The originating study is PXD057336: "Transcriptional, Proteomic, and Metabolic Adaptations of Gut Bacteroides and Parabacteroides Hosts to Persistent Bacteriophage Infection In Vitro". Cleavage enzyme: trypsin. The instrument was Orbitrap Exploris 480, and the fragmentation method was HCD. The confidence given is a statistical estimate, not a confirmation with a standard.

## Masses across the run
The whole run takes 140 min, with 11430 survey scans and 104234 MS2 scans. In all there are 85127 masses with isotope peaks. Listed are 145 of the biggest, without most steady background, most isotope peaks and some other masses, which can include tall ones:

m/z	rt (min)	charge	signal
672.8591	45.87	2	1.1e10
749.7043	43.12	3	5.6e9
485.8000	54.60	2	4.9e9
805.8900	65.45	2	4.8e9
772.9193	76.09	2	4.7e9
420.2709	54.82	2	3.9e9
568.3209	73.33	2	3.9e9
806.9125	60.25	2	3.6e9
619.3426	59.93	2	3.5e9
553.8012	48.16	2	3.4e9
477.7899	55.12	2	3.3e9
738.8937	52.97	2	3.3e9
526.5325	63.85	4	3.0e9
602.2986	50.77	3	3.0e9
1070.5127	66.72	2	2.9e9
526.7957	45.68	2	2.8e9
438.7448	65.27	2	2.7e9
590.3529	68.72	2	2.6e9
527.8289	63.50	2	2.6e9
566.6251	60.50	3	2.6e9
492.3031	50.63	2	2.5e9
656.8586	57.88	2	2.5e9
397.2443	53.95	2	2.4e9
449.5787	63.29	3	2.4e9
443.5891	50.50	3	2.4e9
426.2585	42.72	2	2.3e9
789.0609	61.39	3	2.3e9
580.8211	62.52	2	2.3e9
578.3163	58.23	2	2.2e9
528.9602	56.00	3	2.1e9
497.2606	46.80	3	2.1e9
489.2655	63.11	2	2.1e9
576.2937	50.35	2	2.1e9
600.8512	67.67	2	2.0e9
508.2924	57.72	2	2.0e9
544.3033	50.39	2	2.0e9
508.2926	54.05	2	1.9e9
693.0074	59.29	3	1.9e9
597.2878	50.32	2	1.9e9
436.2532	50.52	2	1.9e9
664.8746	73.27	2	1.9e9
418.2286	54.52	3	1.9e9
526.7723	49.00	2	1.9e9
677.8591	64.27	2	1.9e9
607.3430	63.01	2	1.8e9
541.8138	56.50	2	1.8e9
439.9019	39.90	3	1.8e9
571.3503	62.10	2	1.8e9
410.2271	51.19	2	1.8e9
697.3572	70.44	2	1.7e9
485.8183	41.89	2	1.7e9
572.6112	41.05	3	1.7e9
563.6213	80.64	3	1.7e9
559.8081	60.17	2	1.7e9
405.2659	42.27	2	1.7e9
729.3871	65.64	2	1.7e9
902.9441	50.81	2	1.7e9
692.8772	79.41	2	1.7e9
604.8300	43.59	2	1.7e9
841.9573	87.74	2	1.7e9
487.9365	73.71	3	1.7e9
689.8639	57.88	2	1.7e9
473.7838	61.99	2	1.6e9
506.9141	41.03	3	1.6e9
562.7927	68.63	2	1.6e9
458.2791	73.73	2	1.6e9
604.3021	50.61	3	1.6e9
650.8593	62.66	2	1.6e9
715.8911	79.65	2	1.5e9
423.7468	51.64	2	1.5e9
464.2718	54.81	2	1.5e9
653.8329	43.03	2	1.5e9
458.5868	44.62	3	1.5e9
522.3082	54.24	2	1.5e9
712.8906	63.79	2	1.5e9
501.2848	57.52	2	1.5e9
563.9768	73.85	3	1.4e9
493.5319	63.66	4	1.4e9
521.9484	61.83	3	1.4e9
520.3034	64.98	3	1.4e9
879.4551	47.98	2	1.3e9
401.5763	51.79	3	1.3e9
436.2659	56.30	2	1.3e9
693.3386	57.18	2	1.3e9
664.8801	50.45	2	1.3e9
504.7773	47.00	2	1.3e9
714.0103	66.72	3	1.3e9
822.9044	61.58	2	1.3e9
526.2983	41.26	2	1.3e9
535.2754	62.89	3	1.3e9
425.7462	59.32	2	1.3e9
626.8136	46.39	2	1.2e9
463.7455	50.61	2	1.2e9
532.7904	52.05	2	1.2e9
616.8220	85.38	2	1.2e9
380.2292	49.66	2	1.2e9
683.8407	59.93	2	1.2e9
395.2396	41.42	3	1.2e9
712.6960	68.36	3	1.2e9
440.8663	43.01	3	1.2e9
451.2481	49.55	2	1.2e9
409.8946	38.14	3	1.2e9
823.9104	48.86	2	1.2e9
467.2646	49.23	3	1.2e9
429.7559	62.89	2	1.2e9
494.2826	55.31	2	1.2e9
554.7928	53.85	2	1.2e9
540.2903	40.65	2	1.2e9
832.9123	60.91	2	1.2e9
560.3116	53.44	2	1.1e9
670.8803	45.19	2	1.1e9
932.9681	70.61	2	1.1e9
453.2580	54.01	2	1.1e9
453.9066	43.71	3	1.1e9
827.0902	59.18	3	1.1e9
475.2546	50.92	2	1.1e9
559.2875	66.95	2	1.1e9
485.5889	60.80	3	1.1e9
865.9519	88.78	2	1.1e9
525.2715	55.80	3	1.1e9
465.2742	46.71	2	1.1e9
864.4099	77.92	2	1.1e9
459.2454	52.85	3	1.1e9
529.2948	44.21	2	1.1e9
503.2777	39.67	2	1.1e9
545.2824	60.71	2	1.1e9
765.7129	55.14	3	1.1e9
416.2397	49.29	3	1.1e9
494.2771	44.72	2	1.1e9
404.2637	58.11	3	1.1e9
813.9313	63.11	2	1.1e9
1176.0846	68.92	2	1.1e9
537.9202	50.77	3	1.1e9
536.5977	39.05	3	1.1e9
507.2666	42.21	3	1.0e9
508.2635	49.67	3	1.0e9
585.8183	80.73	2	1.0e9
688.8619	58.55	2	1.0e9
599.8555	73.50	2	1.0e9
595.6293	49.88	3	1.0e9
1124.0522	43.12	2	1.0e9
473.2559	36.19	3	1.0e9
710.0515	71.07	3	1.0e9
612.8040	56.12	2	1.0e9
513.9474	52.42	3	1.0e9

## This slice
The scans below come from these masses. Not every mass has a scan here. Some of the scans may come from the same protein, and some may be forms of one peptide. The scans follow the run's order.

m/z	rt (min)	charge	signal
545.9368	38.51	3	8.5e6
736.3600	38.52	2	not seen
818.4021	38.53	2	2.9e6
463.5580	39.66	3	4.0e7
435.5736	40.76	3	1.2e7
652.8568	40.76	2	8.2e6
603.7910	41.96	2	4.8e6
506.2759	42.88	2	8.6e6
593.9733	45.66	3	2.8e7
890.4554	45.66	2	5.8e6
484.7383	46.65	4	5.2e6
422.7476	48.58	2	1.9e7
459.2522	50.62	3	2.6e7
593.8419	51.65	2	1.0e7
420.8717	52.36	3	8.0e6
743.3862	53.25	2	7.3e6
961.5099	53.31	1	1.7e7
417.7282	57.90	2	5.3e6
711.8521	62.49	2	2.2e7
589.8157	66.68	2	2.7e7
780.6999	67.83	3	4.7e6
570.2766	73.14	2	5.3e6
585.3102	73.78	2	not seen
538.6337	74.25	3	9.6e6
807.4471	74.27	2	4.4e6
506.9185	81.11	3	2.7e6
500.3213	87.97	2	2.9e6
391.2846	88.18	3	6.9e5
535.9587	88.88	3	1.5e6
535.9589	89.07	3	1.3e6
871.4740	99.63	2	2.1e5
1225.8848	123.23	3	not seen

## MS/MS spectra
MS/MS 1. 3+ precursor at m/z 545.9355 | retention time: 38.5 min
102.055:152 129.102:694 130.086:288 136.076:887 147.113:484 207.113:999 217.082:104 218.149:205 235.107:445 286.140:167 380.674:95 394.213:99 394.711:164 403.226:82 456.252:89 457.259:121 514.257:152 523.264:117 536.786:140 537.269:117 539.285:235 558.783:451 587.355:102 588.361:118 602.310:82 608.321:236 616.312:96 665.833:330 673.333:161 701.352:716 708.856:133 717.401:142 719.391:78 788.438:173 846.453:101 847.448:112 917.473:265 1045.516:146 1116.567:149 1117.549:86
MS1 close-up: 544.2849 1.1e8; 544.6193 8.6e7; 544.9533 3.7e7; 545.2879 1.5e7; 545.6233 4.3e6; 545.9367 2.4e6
Possible identities:
1) AYADVAQESPRTEAK (secure, 99%)
Protein: DNA 3'-5' helicase (DWX27_09680, A0A412PAF5, Bacteroides intestinalis)
Explained peaks: a2 at 207.113, imm(Y) at 136.076, y13²⁺ at 701.352, y1-H2O at 129.102, y1 at 147.113, y10²⁺ at 558.783, b2 at 235.107, y12²⁺ at 665.833, y1-NH3 at 130.086, y8 at 917.473, y11²⁺ at 608.321, y2 at 218.149, y7 at 788.438, internal ADV at 286.140, y7²⁺ at 394.711, imm(E) at 102.055, y9-H2O²⁺ at 514.257, y10 at 1116.567, y9 at 1045.516, y9²⁺ at 523.264, internal ES at 217.082

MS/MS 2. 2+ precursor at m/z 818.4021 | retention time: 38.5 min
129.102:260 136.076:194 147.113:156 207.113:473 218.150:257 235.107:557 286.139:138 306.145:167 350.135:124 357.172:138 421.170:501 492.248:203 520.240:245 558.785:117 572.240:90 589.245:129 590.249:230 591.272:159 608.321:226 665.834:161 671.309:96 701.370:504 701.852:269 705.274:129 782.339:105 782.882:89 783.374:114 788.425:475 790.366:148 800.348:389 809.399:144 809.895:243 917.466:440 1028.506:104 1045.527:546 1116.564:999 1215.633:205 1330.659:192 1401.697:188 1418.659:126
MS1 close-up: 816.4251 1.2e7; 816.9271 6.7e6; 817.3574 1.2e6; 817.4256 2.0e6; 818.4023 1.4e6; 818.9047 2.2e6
Same neutral mass as scan 1, at another charge and at about the same time. The peaks in common include that scan's y2, y7, y8, y9, y10, y10²⁺, y11²⁺ and y12²⁺.
Possible identities:
1) AYADVAQESPRTEAK (secure, 99%)
Protein: DNA 3'-5' helicase (DWX27_09680, A0A412PAF5, Bacteroides intestinalis)
Explained peaks: y10 at 1116.564, b2 at 235.107, y9 at 1045.527, b4 at 421.170, y7 at 788.425, a2 at 207.113, y8 at 917.466, y1-H2O at 129.102, y2 at 218.150, b5 at 520.240, prec-NH3²⁺ at 809.895, y11²⁺ at 608.321, y11 at 1215.633, a5 at 492.248, imm(Y) at 136.076, y12 at 1330.659, y13 at 1401.697, b3 at 306.145, y12²⁺ at 665.834, b6 at 591.272, y1 at 147.113, prec-H2O²⁺ at 809.399, internal ADV at 286.139, b13 at 1418.659, internal YAD at 350.135, y10²⁺ at 558.785, y9-NH3 at 1028.506, y14²⁺ at 782.882

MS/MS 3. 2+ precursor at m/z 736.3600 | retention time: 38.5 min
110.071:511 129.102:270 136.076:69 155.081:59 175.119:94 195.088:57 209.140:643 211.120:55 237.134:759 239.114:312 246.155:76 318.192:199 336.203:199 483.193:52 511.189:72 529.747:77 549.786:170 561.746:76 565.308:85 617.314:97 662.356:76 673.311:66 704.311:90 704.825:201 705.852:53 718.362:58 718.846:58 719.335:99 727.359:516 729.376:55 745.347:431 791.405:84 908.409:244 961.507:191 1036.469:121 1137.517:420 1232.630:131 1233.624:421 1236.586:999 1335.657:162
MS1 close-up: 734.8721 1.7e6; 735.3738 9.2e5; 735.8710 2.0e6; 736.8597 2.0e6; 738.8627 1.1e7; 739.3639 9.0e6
Possible identities:
1) TINGEMVSTSGTFK (outside chance, 35%)
Protein: Alpha-2-macroglobulin (GKD59_12390, A0A6I2MYY2, Parabacteroides distasonis), if the peptide is right
Explained peaks: y7 at 727.359, b7 at 745.347, y1-H2O at 129.102
Probably mixed in: HVVTQYPGSEEAR, 2+, precursor 736.86. Ions: y1 at 175.119, b2 at 237.134, y2 at 246.155, b3 at 336.203, b5 at 565.308, y8 at 908.409, y9 at 1036.469, y10 at 1137.517, y11 at 1236.586, y12 at 1335.657

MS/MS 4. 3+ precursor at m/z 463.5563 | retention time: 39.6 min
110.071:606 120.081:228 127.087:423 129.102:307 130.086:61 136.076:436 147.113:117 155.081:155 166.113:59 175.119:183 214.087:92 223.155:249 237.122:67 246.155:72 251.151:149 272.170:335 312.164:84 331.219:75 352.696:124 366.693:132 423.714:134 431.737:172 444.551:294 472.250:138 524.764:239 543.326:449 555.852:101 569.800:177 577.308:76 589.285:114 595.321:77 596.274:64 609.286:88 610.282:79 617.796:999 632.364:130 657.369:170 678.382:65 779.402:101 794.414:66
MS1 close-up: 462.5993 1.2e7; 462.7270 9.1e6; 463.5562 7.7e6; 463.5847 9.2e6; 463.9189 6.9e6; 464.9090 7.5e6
Possible identities:
1) GPGETQLEMDRR (favoured, 80%)
Protein: GTPase HflX (hflX, A0A139LQQ1, Bacteroides intestinalis), if the peptide is right
Explained peaks: y10²⁺ at 617.796, a2 at 127.087, y11³⁺ at 444.551, y8²⁺ at 524.764, y1 at 175.119, b2 at 155.081, y9²⁺ at 589.285, y10-NH3²⁺ at 609.286, y2 at 331.219, y2²⁺ at 166.113

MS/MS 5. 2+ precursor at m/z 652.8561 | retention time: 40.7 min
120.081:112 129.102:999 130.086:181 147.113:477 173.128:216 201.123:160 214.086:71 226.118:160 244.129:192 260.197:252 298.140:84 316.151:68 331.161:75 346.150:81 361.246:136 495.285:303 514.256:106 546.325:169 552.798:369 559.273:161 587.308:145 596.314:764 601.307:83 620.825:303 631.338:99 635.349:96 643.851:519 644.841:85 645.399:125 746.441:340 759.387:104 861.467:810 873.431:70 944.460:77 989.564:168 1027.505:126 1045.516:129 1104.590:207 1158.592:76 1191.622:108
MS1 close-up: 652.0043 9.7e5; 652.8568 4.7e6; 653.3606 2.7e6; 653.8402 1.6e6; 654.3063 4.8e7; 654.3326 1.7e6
Possible identities:
1) LSDKDTVNATLK (secure, 99%)
Protein: DNA 3'-5' helicase (DWX27_09680, A0A412PAF5, Bacteroides intestinalis)
Explained peaks: y1-H2O at 129.102, y8 at 861.467, y11²⁺ at 596.314, prec-H2O²⁺ at 643.851, y1 at 147.113, y10²⁺ at 552.798, y7 at 746.441, y9²⁺ at 495.285, y2 at 260.197, a2 at 173.128, y10 at 1104.590, internal DK at 244.129, y1-NH3 at 130.086, y5 at 546.325, y9 at 989.564, b5 at 559.273, b2 at 201.123, y11-H2O²⁺ at 587.308, y3 at 361.246, b10 at 1045.516, b10-H2O at 1027.505, y6 at 645.399, y11 at 1191.622, b10-H2O²⁺ at 514.256, b7 at 759.387, b3-H2O at 298.140, b9 at 944.460, b11 at 1158.592, internal SDK at 331.161, b8 at 873.431, b3 at 316.151

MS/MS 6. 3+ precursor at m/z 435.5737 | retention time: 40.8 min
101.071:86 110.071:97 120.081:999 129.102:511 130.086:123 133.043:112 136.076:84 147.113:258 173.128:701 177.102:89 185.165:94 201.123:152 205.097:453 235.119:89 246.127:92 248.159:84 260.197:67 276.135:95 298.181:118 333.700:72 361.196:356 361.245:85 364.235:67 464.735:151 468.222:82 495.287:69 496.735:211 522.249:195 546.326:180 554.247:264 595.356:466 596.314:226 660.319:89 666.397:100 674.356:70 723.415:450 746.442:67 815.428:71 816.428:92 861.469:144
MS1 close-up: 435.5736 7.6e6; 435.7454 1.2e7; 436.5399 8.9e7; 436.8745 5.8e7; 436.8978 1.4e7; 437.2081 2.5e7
The same neutral mass as scan 5, at another charge and at about the same time. Recurring here: scan 5's y1, y2, y3, y5, y7, y8, y9²⁺ and y11²⁺.
Possible identities:
1) LSDKDTVNATLK (secure, 99%)
Protein: DNA 3'-5' helicase (DWX27_09680, A0A412PAF5, Bacteroides intestinalis)
Explained peaks: a2 at 173.128, y1-H2O at 129.102, y1 at 147.113, y11²⁺ at 596.314, y5 at 546.326, b2 at 201.123, y8 at 861.469, y1-NH3 at 130.086, b6 at 660.319, y3 at 361.245, y9²⁺ at 495.287, y2 at 260.197, y7 at 746.442
Probably mixed in: FGAPHITK, 2+, precursor 435.75. Ions: b2 at 205.097, y2 at 248.159, b3 at 276.135, y5 at 595.356, y6 at 666.397, y7 at 723.415

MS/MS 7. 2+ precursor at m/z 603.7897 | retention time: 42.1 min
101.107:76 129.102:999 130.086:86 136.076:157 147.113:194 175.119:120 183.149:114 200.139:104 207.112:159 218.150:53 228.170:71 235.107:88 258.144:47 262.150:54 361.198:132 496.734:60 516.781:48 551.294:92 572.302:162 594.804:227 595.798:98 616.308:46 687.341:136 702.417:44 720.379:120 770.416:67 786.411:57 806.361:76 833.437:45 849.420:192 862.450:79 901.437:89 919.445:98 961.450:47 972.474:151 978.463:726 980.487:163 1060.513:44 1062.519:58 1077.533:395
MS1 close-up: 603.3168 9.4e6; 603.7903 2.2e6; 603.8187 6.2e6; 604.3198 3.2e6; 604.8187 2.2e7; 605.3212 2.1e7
Against scan 1, this peptide measures about 429.22 Da lighter. Recurring here: scan 1's b2. Shifted by that mass: scan 1's y9 to 616.308 (y5 here), y10 to 687.341 (y6 here).
Possible identities:
1) AYADVAQESPR (secure, 99%)
Protein: DNA 3'-5' helicase (DWX27_09680, A0A412PAF5, Bacteroides intestinalis)
Explained peaks: a2 at 207.112, imm(Y) at 136.076, y9 at 972.474, y6 at 687.341, y1 at 175.119, y8 at 901.437, b2 at 235.107, y7 at 786.411, y5 at 616.308
Probably mixed in: KVEENNFGIR, 2+, precursor 603.31. Ions: b2 at 228.170, y6 at 720.379, y7 at 849.420, y8 at 978.463, y9 at 1077.533

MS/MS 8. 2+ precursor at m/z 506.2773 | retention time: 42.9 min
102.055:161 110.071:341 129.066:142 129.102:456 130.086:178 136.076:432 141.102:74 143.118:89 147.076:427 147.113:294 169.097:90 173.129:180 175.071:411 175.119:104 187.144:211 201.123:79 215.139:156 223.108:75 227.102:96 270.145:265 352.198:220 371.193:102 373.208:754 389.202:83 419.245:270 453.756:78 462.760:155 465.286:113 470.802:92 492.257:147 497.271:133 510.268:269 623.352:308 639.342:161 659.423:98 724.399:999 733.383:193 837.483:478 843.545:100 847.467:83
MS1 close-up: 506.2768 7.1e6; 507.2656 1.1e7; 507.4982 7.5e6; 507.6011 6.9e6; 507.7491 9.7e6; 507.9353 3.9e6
Possible identities:
1) SLSTPHEIK (secure, 98%)
Protein: Xanthan lyase (GKD67_22240, A0A7K0H152, Parabacteroides distasonis)
Explained peaks: y6 at 724.399, y1-H2O at 129.102, imm(H) at 110.071, y5 at 623.352, y1 at 147.113, b3-H2O at 270.145, a2 at 173.129, y1-NH3 at 130.086, imm(E) at 102.055, y8²⁺ at 462.760, prec-H2O²⁺ at 497.271, b4-H2O at 371.193, b4 at 389.202, b2 at 201.123, y8-H2O²⁺ at 453.756

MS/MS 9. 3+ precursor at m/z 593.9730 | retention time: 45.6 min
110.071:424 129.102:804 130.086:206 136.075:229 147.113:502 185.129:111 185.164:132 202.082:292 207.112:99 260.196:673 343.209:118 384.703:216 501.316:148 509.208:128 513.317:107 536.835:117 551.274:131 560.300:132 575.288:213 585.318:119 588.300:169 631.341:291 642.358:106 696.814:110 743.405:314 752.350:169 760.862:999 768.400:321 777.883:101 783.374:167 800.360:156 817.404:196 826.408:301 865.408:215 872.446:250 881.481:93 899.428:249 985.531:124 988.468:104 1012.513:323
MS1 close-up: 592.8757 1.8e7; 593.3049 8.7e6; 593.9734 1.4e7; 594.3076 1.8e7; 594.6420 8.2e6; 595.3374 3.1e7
Possible identities:
1) KPGQEMEVIHAGQDIK (secure, 99%)
Protein: Phospho-N-acetylmuramoyl-pentapeptide-transferase (mraY, A0A415MXL1, Bacteroides intestinalis)
Explained peaks: b14²⁺ at 760.862, y1-H2O at 129.102, y2 at 260.196, y1 at 147.113, imm(H) at 110.071, b9 at 1012.513, y7 at 768.400, y15²⁺ at 826.408, y6 at 631.341, b8 at 899.428, y7²⁺ at 384.703, b10²⁺ at 575.288, y1-NH3 at 130.086, b15²⁺ at 817.404, b14-NH3²⁺ at 752.350, prec-NH3³⁺ at 588.300, b7 at 800.360, y5 at 560.300, y15³⁺ at 551.274, y14²⁺ at 777.883, y8 at 881.481

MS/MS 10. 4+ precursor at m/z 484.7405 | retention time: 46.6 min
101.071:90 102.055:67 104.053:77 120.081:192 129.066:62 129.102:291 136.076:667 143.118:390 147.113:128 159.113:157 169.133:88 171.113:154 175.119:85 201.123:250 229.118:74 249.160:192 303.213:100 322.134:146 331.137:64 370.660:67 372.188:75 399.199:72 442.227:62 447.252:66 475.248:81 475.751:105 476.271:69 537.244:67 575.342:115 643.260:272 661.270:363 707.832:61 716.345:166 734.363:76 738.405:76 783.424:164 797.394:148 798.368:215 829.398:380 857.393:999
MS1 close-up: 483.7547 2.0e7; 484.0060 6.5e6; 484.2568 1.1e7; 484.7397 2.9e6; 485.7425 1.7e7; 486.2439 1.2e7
Possible identities:
1) YLDLNENGKLDQDDKR (uncertain, 60%)
Protein: TonB-dependent Receptor Plug Domain protein (BILFYP9_01238, A0A6N2ST45, Bacteroides intestinalis), if the peptide is right
Explained peaks: imm(Y) at 136.076, a2 at 249.160, y12²⁺ at 716.345, y2 at 303.213, imm(Q) at 101.071, y1 at 175.119, imm(E) at 102.055, y12-NH3²⁺ at 707.832

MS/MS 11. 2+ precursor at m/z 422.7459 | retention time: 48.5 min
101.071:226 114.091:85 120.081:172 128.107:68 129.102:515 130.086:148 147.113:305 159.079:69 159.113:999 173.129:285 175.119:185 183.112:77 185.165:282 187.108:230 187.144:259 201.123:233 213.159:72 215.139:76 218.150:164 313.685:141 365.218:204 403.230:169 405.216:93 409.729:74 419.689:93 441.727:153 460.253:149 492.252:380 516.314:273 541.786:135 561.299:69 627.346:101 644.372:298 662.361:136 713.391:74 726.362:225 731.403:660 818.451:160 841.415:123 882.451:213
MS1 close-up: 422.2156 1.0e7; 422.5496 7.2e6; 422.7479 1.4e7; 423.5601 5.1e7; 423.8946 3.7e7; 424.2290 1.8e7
Possible identities:
1) LSQLLDR (favoured, 70%)
2) ISQLIDR (outside chance, 5%)
3) ISQLEVR (outside chance, 5%)
4) ISQEVLR (outside chance, 5%)
Protein: Putative glycosyltransferase YkoT (ykoT, A0A6N2VQG7, Bacteroides intestinalis), if the peptide is right
Explained peaks (first sequence): y6 at 731.403, y5 at 644.372, a2 at 173.129, y4 at 516.314, b2 at 201.123, imm(Q) at 101.071, y1 at 175.119, y3 at 403.230, y5-H2O²⁺ at 313.685, y5-NH3 at 627.346, b2-H2O at 183.112, y6-H2O at 713.391

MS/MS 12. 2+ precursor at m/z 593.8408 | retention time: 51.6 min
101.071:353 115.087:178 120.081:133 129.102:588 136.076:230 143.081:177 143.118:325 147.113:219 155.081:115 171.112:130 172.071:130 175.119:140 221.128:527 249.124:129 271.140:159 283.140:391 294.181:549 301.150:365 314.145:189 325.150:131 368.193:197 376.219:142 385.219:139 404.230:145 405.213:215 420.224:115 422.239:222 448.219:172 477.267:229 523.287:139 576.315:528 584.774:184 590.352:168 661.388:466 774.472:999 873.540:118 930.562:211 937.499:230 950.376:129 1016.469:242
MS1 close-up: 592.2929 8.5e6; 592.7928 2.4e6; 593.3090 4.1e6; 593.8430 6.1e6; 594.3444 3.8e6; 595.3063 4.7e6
Possible identities:
1) AANGVIAITTQK (secure, 99%)
Protein: TonB-dependent Receptor Plug Domain protein (BILFYP9_01238, A0A6N2ST45, Bacteroides intestinalis)
Explained peaks: y7 at 774.472, y1-H2O at 129.102, y6 at 661.388, imm(Q) at 101.071, y4 at 477.267, y1 at 147.113, y9 at 930.562, b4 at 314.145, a2 at 115.087, b2 at 143.081, y5 at 590.352, internal NGV at 271.140, y3 at 376.219, y8 at 873.540

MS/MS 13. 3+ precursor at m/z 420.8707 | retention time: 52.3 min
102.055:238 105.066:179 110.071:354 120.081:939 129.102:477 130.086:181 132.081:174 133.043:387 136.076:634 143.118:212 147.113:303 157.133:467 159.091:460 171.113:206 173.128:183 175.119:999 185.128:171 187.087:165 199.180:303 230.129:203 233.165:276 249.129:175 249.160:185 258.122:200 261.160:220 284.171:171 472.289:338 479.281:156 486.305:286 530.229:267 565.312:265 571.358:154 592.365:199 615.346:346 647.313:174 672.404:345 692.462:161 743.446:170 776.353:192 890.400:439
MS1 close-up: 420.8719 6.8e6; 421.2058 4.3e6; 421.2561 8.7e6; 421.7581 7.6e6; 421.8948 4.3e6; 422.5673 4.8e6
Possible identities:
1) LAWNESFEHK (secure, 99%)
Protein: TonB-dependent Receptor Plug Domain protein (BILFYP9_01238, A0A6N2ST45, Bacteroides intestinalis)
Explained peaks: imm(F) at 120.081, y1-H2O at 129.102, a2 at 157.133, imm(W) at 159.091, y7 at 890.400, imm(H) at 110.071, y1 at 147.113, y8-NH3²⁺ at 530.229, imm(E) at 102.055, y6 at 776.353, y1-NH3 at 130.086, y5 at 647.313, b2 at 185.128, y2 at 284.171

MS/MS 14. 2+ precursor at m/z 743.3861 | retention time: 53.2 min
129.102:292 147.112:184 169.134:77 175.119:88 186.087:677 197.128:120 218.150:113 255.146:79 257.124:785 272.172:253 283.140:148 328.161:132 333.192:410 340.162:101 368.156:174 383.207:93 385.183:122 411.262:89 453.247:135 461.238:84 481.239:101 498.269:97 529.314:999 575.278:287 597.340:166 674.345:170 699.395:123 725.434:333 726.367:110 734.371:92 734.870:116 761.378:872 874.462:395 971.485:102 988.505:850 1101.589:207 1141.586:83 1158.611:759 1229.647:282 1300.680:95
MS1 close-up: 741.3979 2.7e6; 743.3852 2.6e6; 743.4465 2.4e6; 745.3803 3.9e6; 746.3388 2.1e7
Possible identities:
1) ANAAGLNISVNNEAK (secure, 99%)
Protein: TonB-dependent Receptor Plug Domain protein (BILFYP9_01238, A0A6N2ST45, Bacteroides intestinalis)
Explained peaks: y7 at 761.378, y9 at 988.505, b3 at 257.124, y11 at 1158.611, b2 at 186.087, y8 at 874.462, y1-H2O at 129.102, y5 at 575.278, y12 at 1229.647, y10 at 1101.589, y1 at 147.112, b5-NH3 at 368.156, y6 at 674.345, b4 at 328.161, b5 at 385.183, prec-NH3²⁺ at 734.870, y2 at 218.150, y9-NH3 at 971.485, b6-NH3 at 481.239, b6 at 498.269, y13 at 1300.680, y4 at 461.238, y11-NH3 at 1141.586

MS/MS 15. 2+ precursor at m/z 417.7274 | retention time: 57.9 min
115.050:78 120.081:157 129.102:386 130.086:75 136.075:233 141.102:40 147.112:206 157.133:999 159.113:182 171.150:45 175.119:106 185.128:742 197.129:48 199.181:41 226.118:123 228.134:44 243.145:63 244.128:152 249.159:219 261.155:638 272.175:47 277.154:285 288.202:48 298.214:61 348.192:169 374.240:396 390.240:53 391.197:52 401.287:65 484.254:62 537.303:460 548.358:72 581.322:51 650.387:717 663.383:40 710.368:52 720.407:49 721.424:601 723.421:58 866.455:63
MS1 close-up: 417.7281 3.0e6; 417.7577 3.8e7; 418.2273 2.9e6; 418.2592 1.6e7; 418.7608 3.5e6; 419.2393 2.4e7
Possible identities:
1) GGGDFLIR (probable, 90%)
Protein: TonB-dependent Receptor Plug Domain protein (BILFYP9_01238, A0A6N2ST45, Bacteroides intestinalis)
Explained peaks: imm(F) at 120.081, y1 at 175.119, b2 at 115.050, y4 at 548.358, y3 at 401.287, y6 at 720.407, y2 at 288.202, y5 at 663.383

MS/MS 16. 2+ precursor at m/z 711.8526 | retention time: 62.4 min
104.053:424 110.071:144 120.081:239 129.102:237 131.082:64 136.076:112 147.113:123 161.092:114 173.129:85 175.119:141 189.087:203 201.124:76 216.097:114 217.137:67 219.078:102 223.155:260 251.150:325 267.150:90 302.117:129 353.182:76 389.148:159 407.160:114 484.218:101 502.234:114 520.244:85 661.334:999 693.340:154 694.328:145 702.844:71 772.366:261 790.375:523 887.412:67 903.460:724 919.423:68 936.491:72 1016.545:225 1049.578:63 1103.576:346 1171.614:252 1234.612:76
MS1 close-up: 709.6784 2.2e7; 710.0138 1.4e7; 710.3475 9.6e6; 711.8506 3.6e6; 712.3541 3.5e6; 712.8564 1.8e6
Possible identities:
1) TSMSLIEPGC[Carbamidomethyl]TVK (secure, 99%)
Protein: a variant or close relative of Phospho-N-acetylmuramoyl-pentapeptide-transferase (mraY, A0A415MXL1, Bacteroides intestinalis)
Explained peaks: y6 at 661.334, y8 at 903.460, y7 at 790.375, imm(M) at 104.053, y10 at 1103.576, y7-H2O at 772.366, y1-H2O at 129.102, y9 at 1016.545, b2 at 189.087, b4-H2O at 389.148, b3-H2O at 302.117, y1 at 147.113, b4 at 407.160, b5-H2O at 502.234, a2 at 161.092, internal SM at 219.078, internal SL-CO at 173.129, b5 at 520.244, internal SL at 201.124, y11 at 1234.612, prec-H2O²⁺ at 702.844

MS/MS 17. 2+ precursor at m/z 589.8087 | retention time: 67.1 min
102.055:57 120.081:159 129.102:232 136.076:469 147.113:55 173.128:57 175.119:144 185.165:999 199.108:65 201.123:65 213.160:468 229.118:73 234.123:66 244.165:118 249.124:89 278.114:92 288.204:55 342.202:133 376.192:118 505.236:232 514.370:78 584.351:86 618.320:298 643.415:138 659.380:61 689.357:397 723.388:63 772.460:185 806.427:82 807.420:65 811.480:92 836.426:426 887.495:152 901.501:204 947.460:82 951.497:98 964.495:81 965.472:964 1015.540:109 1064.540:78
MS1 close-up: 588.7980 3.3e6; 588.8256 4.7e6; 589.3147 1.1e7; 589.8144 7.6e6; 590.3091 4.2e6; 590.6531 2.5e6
Possible identities:
1) YNEEELLLR (secure, 99%)
Protein: Putative glycosyltransferase YkoT (ykoT, A0A6N2VQG7, Bacteroides intestinalis)
Explained peaks: imm(Y) at 136.076, y7 at 901.501, y6 at 772.460, y1 at 175.119, y5 at 643.415, y8 at 1015.540, b2 at 278.114, y4 at 514.370, imm(E) at 102.055, y2 at 288.204
Probably mixed in: LVEFALENSR, 2+, precursor 589.32. Ions: b2 at 213.160, b3 at 342.202, y3 at 376.192, y4 at 505.236, y5 at 618.320, y6 at 689.357, y7 at 836.426, y8 at 965.472, y9 at 1064.540

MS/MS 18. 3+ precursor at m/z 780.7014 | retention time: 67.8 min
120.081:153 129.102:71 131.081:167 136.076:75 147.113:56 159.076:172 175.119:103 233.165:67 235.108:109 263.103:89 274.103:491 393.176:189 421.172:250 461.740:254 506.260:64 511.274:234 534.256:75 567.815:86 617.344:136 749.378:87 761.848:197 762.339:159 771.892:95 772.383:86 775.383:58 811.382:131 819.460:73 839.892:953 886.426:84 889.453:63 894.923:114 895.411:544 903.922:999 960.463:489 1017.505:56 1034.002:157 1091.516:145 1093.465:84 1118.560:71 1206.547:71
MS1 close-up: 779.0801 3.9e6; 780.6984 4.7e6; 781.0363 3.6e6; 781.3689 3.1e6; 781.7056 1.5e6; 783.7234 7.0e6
Possible identities:
1) SADFIQGVNEEESDNRFINR (probable, 90%)
Protein: DNA 3'-5' helicase (DWX27_09680, A0A412PAF5, Bacteroides intestinalis)
Explained peaks: y15²⁺ at 903.922, y14²⁺ at 839.892, y15-NH3²⁺ at 895.411, b3 at 274.103, y16²⁺ at 960.463, b4 at 421.172, y12²⁺ at 761.848, a4 at 393.176, b2 at 159.076, a2 at 131.081, y17²⁺ at 1034.002, imm(F) at 120.081, y18²⁺ at 1091.516, y13²⁺ at 811.382, y15-H2O²⁺ at 894.923, internal DF-CO at 235.108, y1 at 175.119, internal DF at 263.103, b5 at 534.256, y6 at 819.460, a5 at 506.260

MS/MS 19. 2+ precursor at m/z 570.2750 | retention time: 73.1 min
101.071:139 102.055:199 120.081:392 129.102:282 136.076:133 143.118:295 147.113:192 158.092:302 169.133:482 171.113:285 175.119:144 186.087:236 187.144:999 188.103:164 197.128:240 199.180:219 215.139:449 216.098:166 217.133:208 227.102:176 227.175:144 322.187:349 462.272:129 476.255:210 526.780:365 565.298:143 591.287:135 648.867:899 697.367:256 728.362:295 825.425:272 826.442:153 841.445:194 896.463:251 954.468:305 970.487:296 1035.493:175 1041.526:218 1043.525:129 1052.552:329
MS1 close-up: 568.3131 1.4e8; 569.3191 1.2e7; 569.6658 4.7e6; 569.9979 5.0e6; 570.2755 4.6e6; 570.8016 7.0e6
Possible identities:
1) NAEQFLDFR (secure, 99%)
Protein: TonB-dependent Receptor Plug Domain protein (BILFYP9_01238, A0A6N2ST45, Bacteroides intestinalis)
Explained peaks: imm(F) at 120.081, y2 at 322.187, y7 at 954.468, a2 at 158.092, y6 at 825.425, y5 at 697.367, b2 at 186.087, imm(E) at 102.055, y1 at 175.119, imm(Q) at 101.071
Probably mixed in: VAELYAAFEK, 2+, precursor 570.80. Ions: y1 at 147.113, b2 at 171.113, y5 at 565.298, y6 at 728.362, y7 at 841.445, y8 at 970.487, y9 at 1041.526

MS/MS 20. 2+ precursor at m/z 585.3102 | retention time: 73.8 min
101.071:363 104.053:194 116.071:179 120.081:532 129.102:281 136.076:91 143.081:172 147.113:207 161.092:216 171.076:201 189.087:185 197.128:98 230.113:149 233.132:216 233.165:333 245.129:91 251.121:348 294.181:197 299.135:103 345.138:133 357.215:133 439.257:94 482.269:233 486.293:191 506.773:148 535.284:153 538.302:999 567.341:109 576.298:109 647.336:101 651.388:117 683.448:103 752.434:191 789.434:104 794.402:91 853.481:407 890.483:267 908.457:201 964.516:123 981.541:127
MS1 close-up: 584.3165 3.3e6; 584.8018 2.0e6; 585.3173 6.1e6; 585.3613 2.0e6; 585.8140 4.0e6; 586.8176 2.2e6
Possible identities:
1) STQTTIPFFK (probable, 90%)
Protein: Phospho-N-acetylmuramoyl-pentapeptide-transferase (mraY, A0A415MXL1, Bacteroides intestinalis)
Explained peaks: y4 at 538.302, imm(F) at 120.081, y7 at 853.481, imm(Q) at 101.071, y1-H2O at 129.102, y8-H2O²⁺ at 482.269, a2 at 161.092, y1 at 147.113, b2-H2O at 171.076, y2 at 294.181, y6 at 752.434, b2 at 189.087, internal TQ at 230.113, y8 at 981.541, y8-NH3 at 964.516, y5 at 651.388, b3-H2O at 299.135, internal PF at 245.129

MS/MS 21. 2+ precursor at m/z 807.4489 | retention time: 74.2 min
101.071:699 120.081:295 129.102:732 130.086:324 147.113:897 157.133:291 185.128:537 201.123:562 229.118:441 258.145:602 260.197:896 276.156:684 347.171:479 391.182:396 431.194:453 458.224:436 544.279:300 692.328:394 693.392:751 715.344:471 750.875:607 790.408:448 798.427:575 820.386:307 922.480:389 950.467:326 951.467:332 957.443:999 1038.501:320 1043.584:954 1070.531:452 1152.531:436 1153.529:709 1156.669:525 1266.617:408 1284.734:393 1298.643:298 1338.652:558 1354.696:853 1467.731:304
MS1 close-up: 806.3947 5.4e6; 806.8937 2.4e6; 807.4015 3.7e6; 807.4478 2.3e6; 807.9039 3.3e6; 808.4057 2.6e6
Possible identities:
1) DLTGAISNIRPTDLK (probable, 90%)
Protein: TonB-dependent Receptor Plug Domain protein (BILFYP9_01238, A0A6N2ST45, Bacteroides intestinalis)
Explained peaks: y9 at 1043.584, y1 at 147.113, y2 at 260.197, b13 at 1354.696, y13²⁺ at 693.392, y1-H2O at 129.102, a2 at 201.123, y10 at 1156.669, b2 at 229.118, b5 at 458.224, y12 at 1284.734, y1-NH3 at 130.086
Probably mixed in: IAMDLLHQGMIDEK, 2+, precursor 807.40. Ions: b2 at 185.128, y2 at 276.156, y3 at 391.182, b4 at 431.194, b5 at 544.279, y6 at 692.328, y7 at 820.386, b8 at 922.480, y8 at 957.443, y9 at 1070.531, y11 at 1298.643, b12 at 1338.652

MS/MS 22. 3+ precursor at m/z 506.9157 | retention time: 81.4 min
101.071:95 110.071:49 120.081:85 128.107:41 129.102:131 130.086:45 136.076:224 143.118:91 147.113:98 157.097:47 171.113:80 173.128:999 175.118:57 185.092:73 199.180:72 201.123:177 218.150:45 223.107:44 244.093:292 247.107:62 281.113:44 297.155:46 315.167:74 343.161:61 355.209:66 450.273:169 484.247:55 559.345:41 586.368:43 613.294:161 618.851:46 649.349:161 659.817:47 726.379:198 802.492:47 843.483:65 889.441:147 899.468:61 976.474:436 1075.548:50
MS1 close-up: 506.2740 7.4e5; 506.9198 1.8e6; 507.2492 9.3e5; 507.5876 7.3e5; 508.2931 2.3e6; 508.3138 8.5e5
Possible identities: no reliable match

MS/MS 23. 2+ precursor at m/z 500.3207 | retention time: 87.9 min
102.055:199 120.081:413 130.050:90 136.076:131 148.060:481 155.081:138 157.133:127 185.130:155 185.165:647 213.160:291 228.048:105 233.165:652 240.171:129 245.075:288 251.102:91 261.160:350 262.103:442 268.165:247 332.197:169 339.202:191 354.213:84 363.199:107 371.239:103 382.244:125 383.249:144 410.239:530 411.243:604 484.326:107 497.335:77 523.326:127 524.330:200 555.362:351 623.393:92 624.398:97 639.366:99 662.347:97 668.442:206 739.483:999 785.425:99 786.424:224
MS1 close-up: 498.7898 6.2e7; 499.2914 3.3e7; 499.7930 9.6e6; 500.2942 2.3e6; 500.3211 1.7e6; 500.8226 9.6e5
Possible identities:
1) FIAIALPVR (secure, 99%)
Protein: IMPACT family member YigZ (yigZ, A0A6N2SJ72, Bacteroides intestinalis)
Explained peaks: y7 at 739.483, a2 at 233.165, imm(F) at 120.081, y5 at 555.362, b2 at 261.160, y6 at 668.442, b3 at 332.197, y4 at 484.326, y3 at 371.239, y3-NH3 at 354.213

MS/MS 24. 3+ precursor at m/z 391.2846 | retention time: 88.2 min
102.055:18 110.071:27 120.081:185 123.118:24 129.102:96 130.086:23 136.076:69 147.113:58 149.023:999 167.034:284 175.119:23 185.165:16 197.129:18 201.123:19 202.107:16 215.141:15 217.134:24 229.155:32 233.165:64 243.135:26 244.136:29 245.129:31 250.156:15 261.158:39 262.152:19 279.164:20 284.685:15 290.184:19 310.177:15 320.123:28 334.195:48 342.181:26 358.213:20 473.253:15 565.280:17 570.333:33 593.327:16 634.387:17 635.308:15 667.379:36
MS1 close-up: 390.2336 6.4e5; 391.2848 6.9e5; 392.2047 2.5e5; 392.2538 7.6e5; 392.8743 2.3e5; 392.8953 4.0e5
Possible identities: no peptide assigned

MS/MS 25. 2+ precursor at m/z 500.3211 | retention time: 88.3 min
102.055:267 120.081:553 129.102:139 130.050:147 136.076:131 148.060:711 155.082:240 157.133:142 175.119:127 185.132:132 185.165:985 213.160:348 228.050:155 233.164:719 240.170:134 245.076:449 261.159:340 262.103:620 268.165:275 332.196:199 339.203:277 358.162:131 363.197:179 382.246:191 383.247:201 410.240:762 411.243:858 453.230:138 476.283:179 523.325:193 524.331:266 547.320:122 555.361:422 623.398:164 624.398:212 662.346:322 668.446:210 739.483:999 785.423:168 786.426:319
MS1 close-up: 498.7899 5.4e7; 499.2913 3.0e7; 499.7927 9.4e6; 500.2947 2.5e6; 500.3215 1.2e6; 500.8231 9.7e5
Same precursor as scan 23 and at about the same time. Shared peaks include that scan's b2, b3, y5, y6 and y7.
Possible identities:
1) FIAIALPVR (secure, 99%)
Protein: IMPACT family member YigZ (yigZ, A0A6N2SJ72, Bacteroides intestinalis)
Explained peaks: y7 at 739.483, a2 at 233.164, imm(F) at 120.081, y5 at 555.361, b2 at 261.159, y6 at 668.446, b3 at 332.196, y1 at 175.119

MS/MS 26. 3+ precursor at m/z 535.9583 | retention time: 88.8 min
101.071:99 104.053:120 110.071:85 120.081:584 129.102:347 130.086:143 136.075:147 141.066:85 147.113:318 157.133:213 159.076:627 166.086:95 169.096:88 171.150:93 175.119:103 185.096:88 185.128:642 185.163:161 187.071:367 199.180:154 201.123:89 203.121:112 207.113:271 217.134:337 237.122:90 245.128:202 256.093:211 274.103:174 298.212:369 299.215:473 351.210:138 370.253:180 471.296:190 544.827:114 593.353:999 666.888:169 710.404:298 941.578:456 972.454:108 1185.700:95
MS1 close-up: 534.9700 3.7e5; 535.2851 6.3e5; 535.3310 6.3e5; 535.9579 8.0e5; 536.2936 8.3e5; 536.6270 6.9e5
Possible identities:
1) DASFPFPVRVETLK (probable, 90%)
Protein: DNA 3'-5' helicase (DWX27_09680, A0A412PAF5, Bacteroides intestinalis)
Explained peaks: y10²⁺ at 593.353, a2 at 159.076, imm(F) at 120.081, y8 at 941.578, b2 at 187.071, y1-H2O at 129.102, internal FP-CO at 217.134, y1 at 147.113, y12²⁺ at 710.404, b3-H2O at 256.093, internal FP at 245.128, y8²⁺ at 471.296, b3 at 274.103, y11²⁺ at 666.888, y1-NH3 at 130.086, y9²⁺ at 544.827, y10 at 1185.700

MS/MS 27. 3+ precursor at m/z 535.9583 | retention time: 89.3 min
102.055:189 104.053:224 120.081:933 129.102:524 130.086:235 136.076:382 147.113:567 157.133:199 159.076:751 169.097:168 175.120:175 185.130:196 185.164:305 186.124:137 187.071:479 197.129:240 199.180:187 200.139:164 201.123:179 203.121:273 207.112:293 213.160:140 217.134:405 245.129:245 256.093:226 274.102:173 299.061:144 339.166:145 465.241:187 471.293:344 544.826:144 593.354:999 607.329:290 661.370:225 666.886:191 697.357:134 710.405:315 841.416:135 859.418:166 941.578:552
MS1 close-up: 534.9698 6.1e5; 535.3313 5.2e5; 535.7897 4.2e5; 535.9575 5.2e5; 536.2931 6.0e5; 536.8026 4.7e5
Same precursor as scan 26. The peaks in common include that scan's b3, y1, y8, y8²⁺, y9²⁺, y10²⁺, y11²⁺ and y12²⁺.
Possible identities:
1) DASFPFPVRVETLK (probable, 90%)
Protein: DNA 3'-5' helicase (DWX27_09680, A0A412PAF5, Bacteroides intestinalis)
Explained peaks: y10²⁺ at 593.354, imm(F) at 120.081, a2 at 159.076, y1 at 147.113, y8 at 941.578, y1-H2O at 129.102, b2 at 187.071, internal FP-CO at 217.134, y8²⁺ at 471.293, y12²⁺ at 710.405, internal FP at 245.129, internal PV at 197.129, y1-NH3 at 130.086, b3-H2O at 256.093, y11²⁺ at 666.886, imm(E) at 102.055, b3 at 274.102, y9²⁺ at 544.826

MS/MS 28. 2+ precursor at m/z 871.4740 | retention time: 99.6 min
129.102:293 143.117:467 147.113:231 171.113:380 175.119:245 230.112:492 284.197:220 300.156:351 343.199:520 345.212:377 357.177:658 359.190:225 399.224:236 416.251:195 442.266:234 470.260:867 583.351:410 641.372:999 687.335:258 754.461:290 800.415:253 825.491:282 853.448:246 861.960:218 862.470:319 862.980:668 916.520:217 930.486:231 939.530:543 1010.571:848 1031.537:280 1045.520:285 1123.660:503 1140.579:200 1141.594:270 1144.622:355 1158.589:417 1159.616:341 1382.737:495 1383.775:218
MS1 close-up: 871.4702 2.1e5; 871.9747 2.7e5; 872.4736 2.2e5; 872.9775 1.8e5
Possible identities:
1) GTMSELLANALPQVAAR (probable, 90%)
Protein: DNA 3'-5' helicase (DWX27_09680, A0A412PAF5, Bacteroides intestinalis)
Explained peaks: y6 at 641.372, y10 at 1010.571, y9 at 939.530, y11 at 1123.660, prec-H2O²⁺ at 862.470, y7 at 754.461, y8 at 825.491, y1 at 175.119

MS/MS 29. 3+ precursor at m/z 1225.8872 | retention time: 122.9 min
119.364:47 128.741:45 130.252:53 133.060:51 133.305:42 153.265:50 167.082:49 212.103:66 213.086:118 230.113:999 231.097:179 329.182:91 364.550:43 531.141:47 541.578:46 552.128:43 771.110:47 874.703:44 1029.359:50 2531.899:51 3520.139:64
Possible identities: no reliable match

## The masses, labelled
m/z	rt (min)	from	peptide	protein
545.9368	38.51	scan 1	AYADVAQESPRTEAK	DNA 3'-5' helicase (A0A412PAF5)
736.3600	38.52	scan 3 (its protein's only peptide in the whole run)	TINGEMVSTSGTFK (only a guess)	Alpha-2-macroglobulin (A0A6I2MYY2), if the peptide is right (rests on one peptide)
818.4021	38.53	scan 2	AYADVAQESPRTEAK	DNA 3'-5' helicase (A0A412PAF5)
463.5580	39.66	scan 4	GPGETQLEMDRR (uncertain)	hflX, if the peptide is right
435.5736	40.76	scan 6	LSDKDTVNATLK	DNA 3'-5' helicase (A0A412PAF5)
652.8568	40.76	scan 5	LSDKDTVNATLK	DNA 3'-5' helicase (A0A412PAF5)
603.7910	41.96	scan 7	AYADVAQESPR	DNA 3'-5' helicase (A0A412PAF5)
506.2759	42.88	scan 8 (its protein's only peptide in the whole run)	SLSTPHEIK	Xanthan lyase (A0A7K0H152) (rests on one peptide)
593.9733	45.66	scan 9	KPGQEMEVIHAGQDIK	mraY
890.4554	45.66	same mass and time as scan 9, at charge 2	KPGQEMEVIHAGQDIK	mraY
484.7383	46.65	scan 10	YLDLNENGKLDQDDKR (uncertain)	TonB-dependent Receptor Plug Domain protein (A0A6N2ST45), if the peptide is right
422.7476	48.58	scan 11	LSQLLDR (uncertain)	ykoT, if the peptide is right
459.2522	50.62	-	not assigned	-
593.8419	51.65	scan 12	AANGVIAITTQK	TonB-dependent Receptor Plug Domain protein (A0A6N2ST45)
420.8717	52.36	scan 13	LAWNESFEHK	TonB-dependent Receptor Plug Domain protein (A0A6N2ST45)
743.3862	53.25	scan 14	ANAAGLNISVNNEAK	TonB-dependent Receptor Plug Domain protein (A0A6N2ST45)
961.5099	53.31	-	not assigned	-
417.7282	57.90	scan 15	GGGDFLIR	TonB-dependent Receptor Plug Domain protein (A0A6N2ST45)
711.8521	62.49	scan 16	TSMSLIEPGC[Carbamidomethyl]TVK	a variant or close relative of mraY
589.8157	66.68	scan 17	YNEEELLLR	ykoT
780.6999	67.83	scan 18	SADFIQGVNEEESDNRFINR	DNA 3'-5' helicase (A0A412PAF5)
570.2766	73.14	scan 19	NAEQFLDFR	TonB-dependent Receptor Plug Domain protein (A0A6N2ST45)
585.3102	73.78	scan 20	STQTTIPFFK	mraY
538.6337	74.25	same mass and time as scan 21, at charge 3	DLTGAISNIRPTDLK	TonB-dependent Receptor Plug Domain protein (A0A6N2ST45)
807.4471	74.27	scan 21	DLTGAISNIRPTDLK	TonB-dependent Receptor Plug Domain protein (A0A6N2ST45)
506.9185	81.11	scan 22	not assigned	-
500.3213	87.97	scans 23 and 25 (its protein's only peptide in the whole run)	FIAIALPVR	yigZ (rests on one peptide)
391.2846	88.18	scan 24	not assigned	-
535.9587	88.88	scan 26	DASFPFPVRVETLK	DNA 3'-5' helicase (A0A412PAF5)
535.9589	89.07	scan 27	DASFPFPVRVETLK	DNA 3'-5' helicase (A0A412PAF5)
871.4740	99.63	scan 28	GTMSELLANALPQVAAR	DNA 3'-5' helicase (A0A412PAF5)
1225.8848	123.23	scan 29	not assigned	-

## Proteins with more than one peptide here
- Scans 1, 2, 5, 6, 7, 18, 26, 27 and 28: 6 peptides of DNA 3'-5' helicase (DWX27_09680, A0A412PAF5, Bacteroides intestinalis). These scans cover residues 270-281, 450-463, 505-519, 831-847 and 913-932 of its 1073 residues.
- Scans 9, 16 and 20: 3 peptides of Phospho-N-acetylmuramoyl-pentapeptide-transferase (mraY, A0A415MXL1, Bacteroides intestinalis) or of its close relatives.
- Scans 12, 13, 14, 15, 19 and 21: 6 peptides of TonB-dependent Receptor Plug Domain protein (BILFYP9_01238, A0A6N2ST45, Bacteroides intestinalis). These scans cover residues 154-168, 181-203, 254-265, 293-301 and 533-542 of its 1075 residues. Scan 10 may belong here too.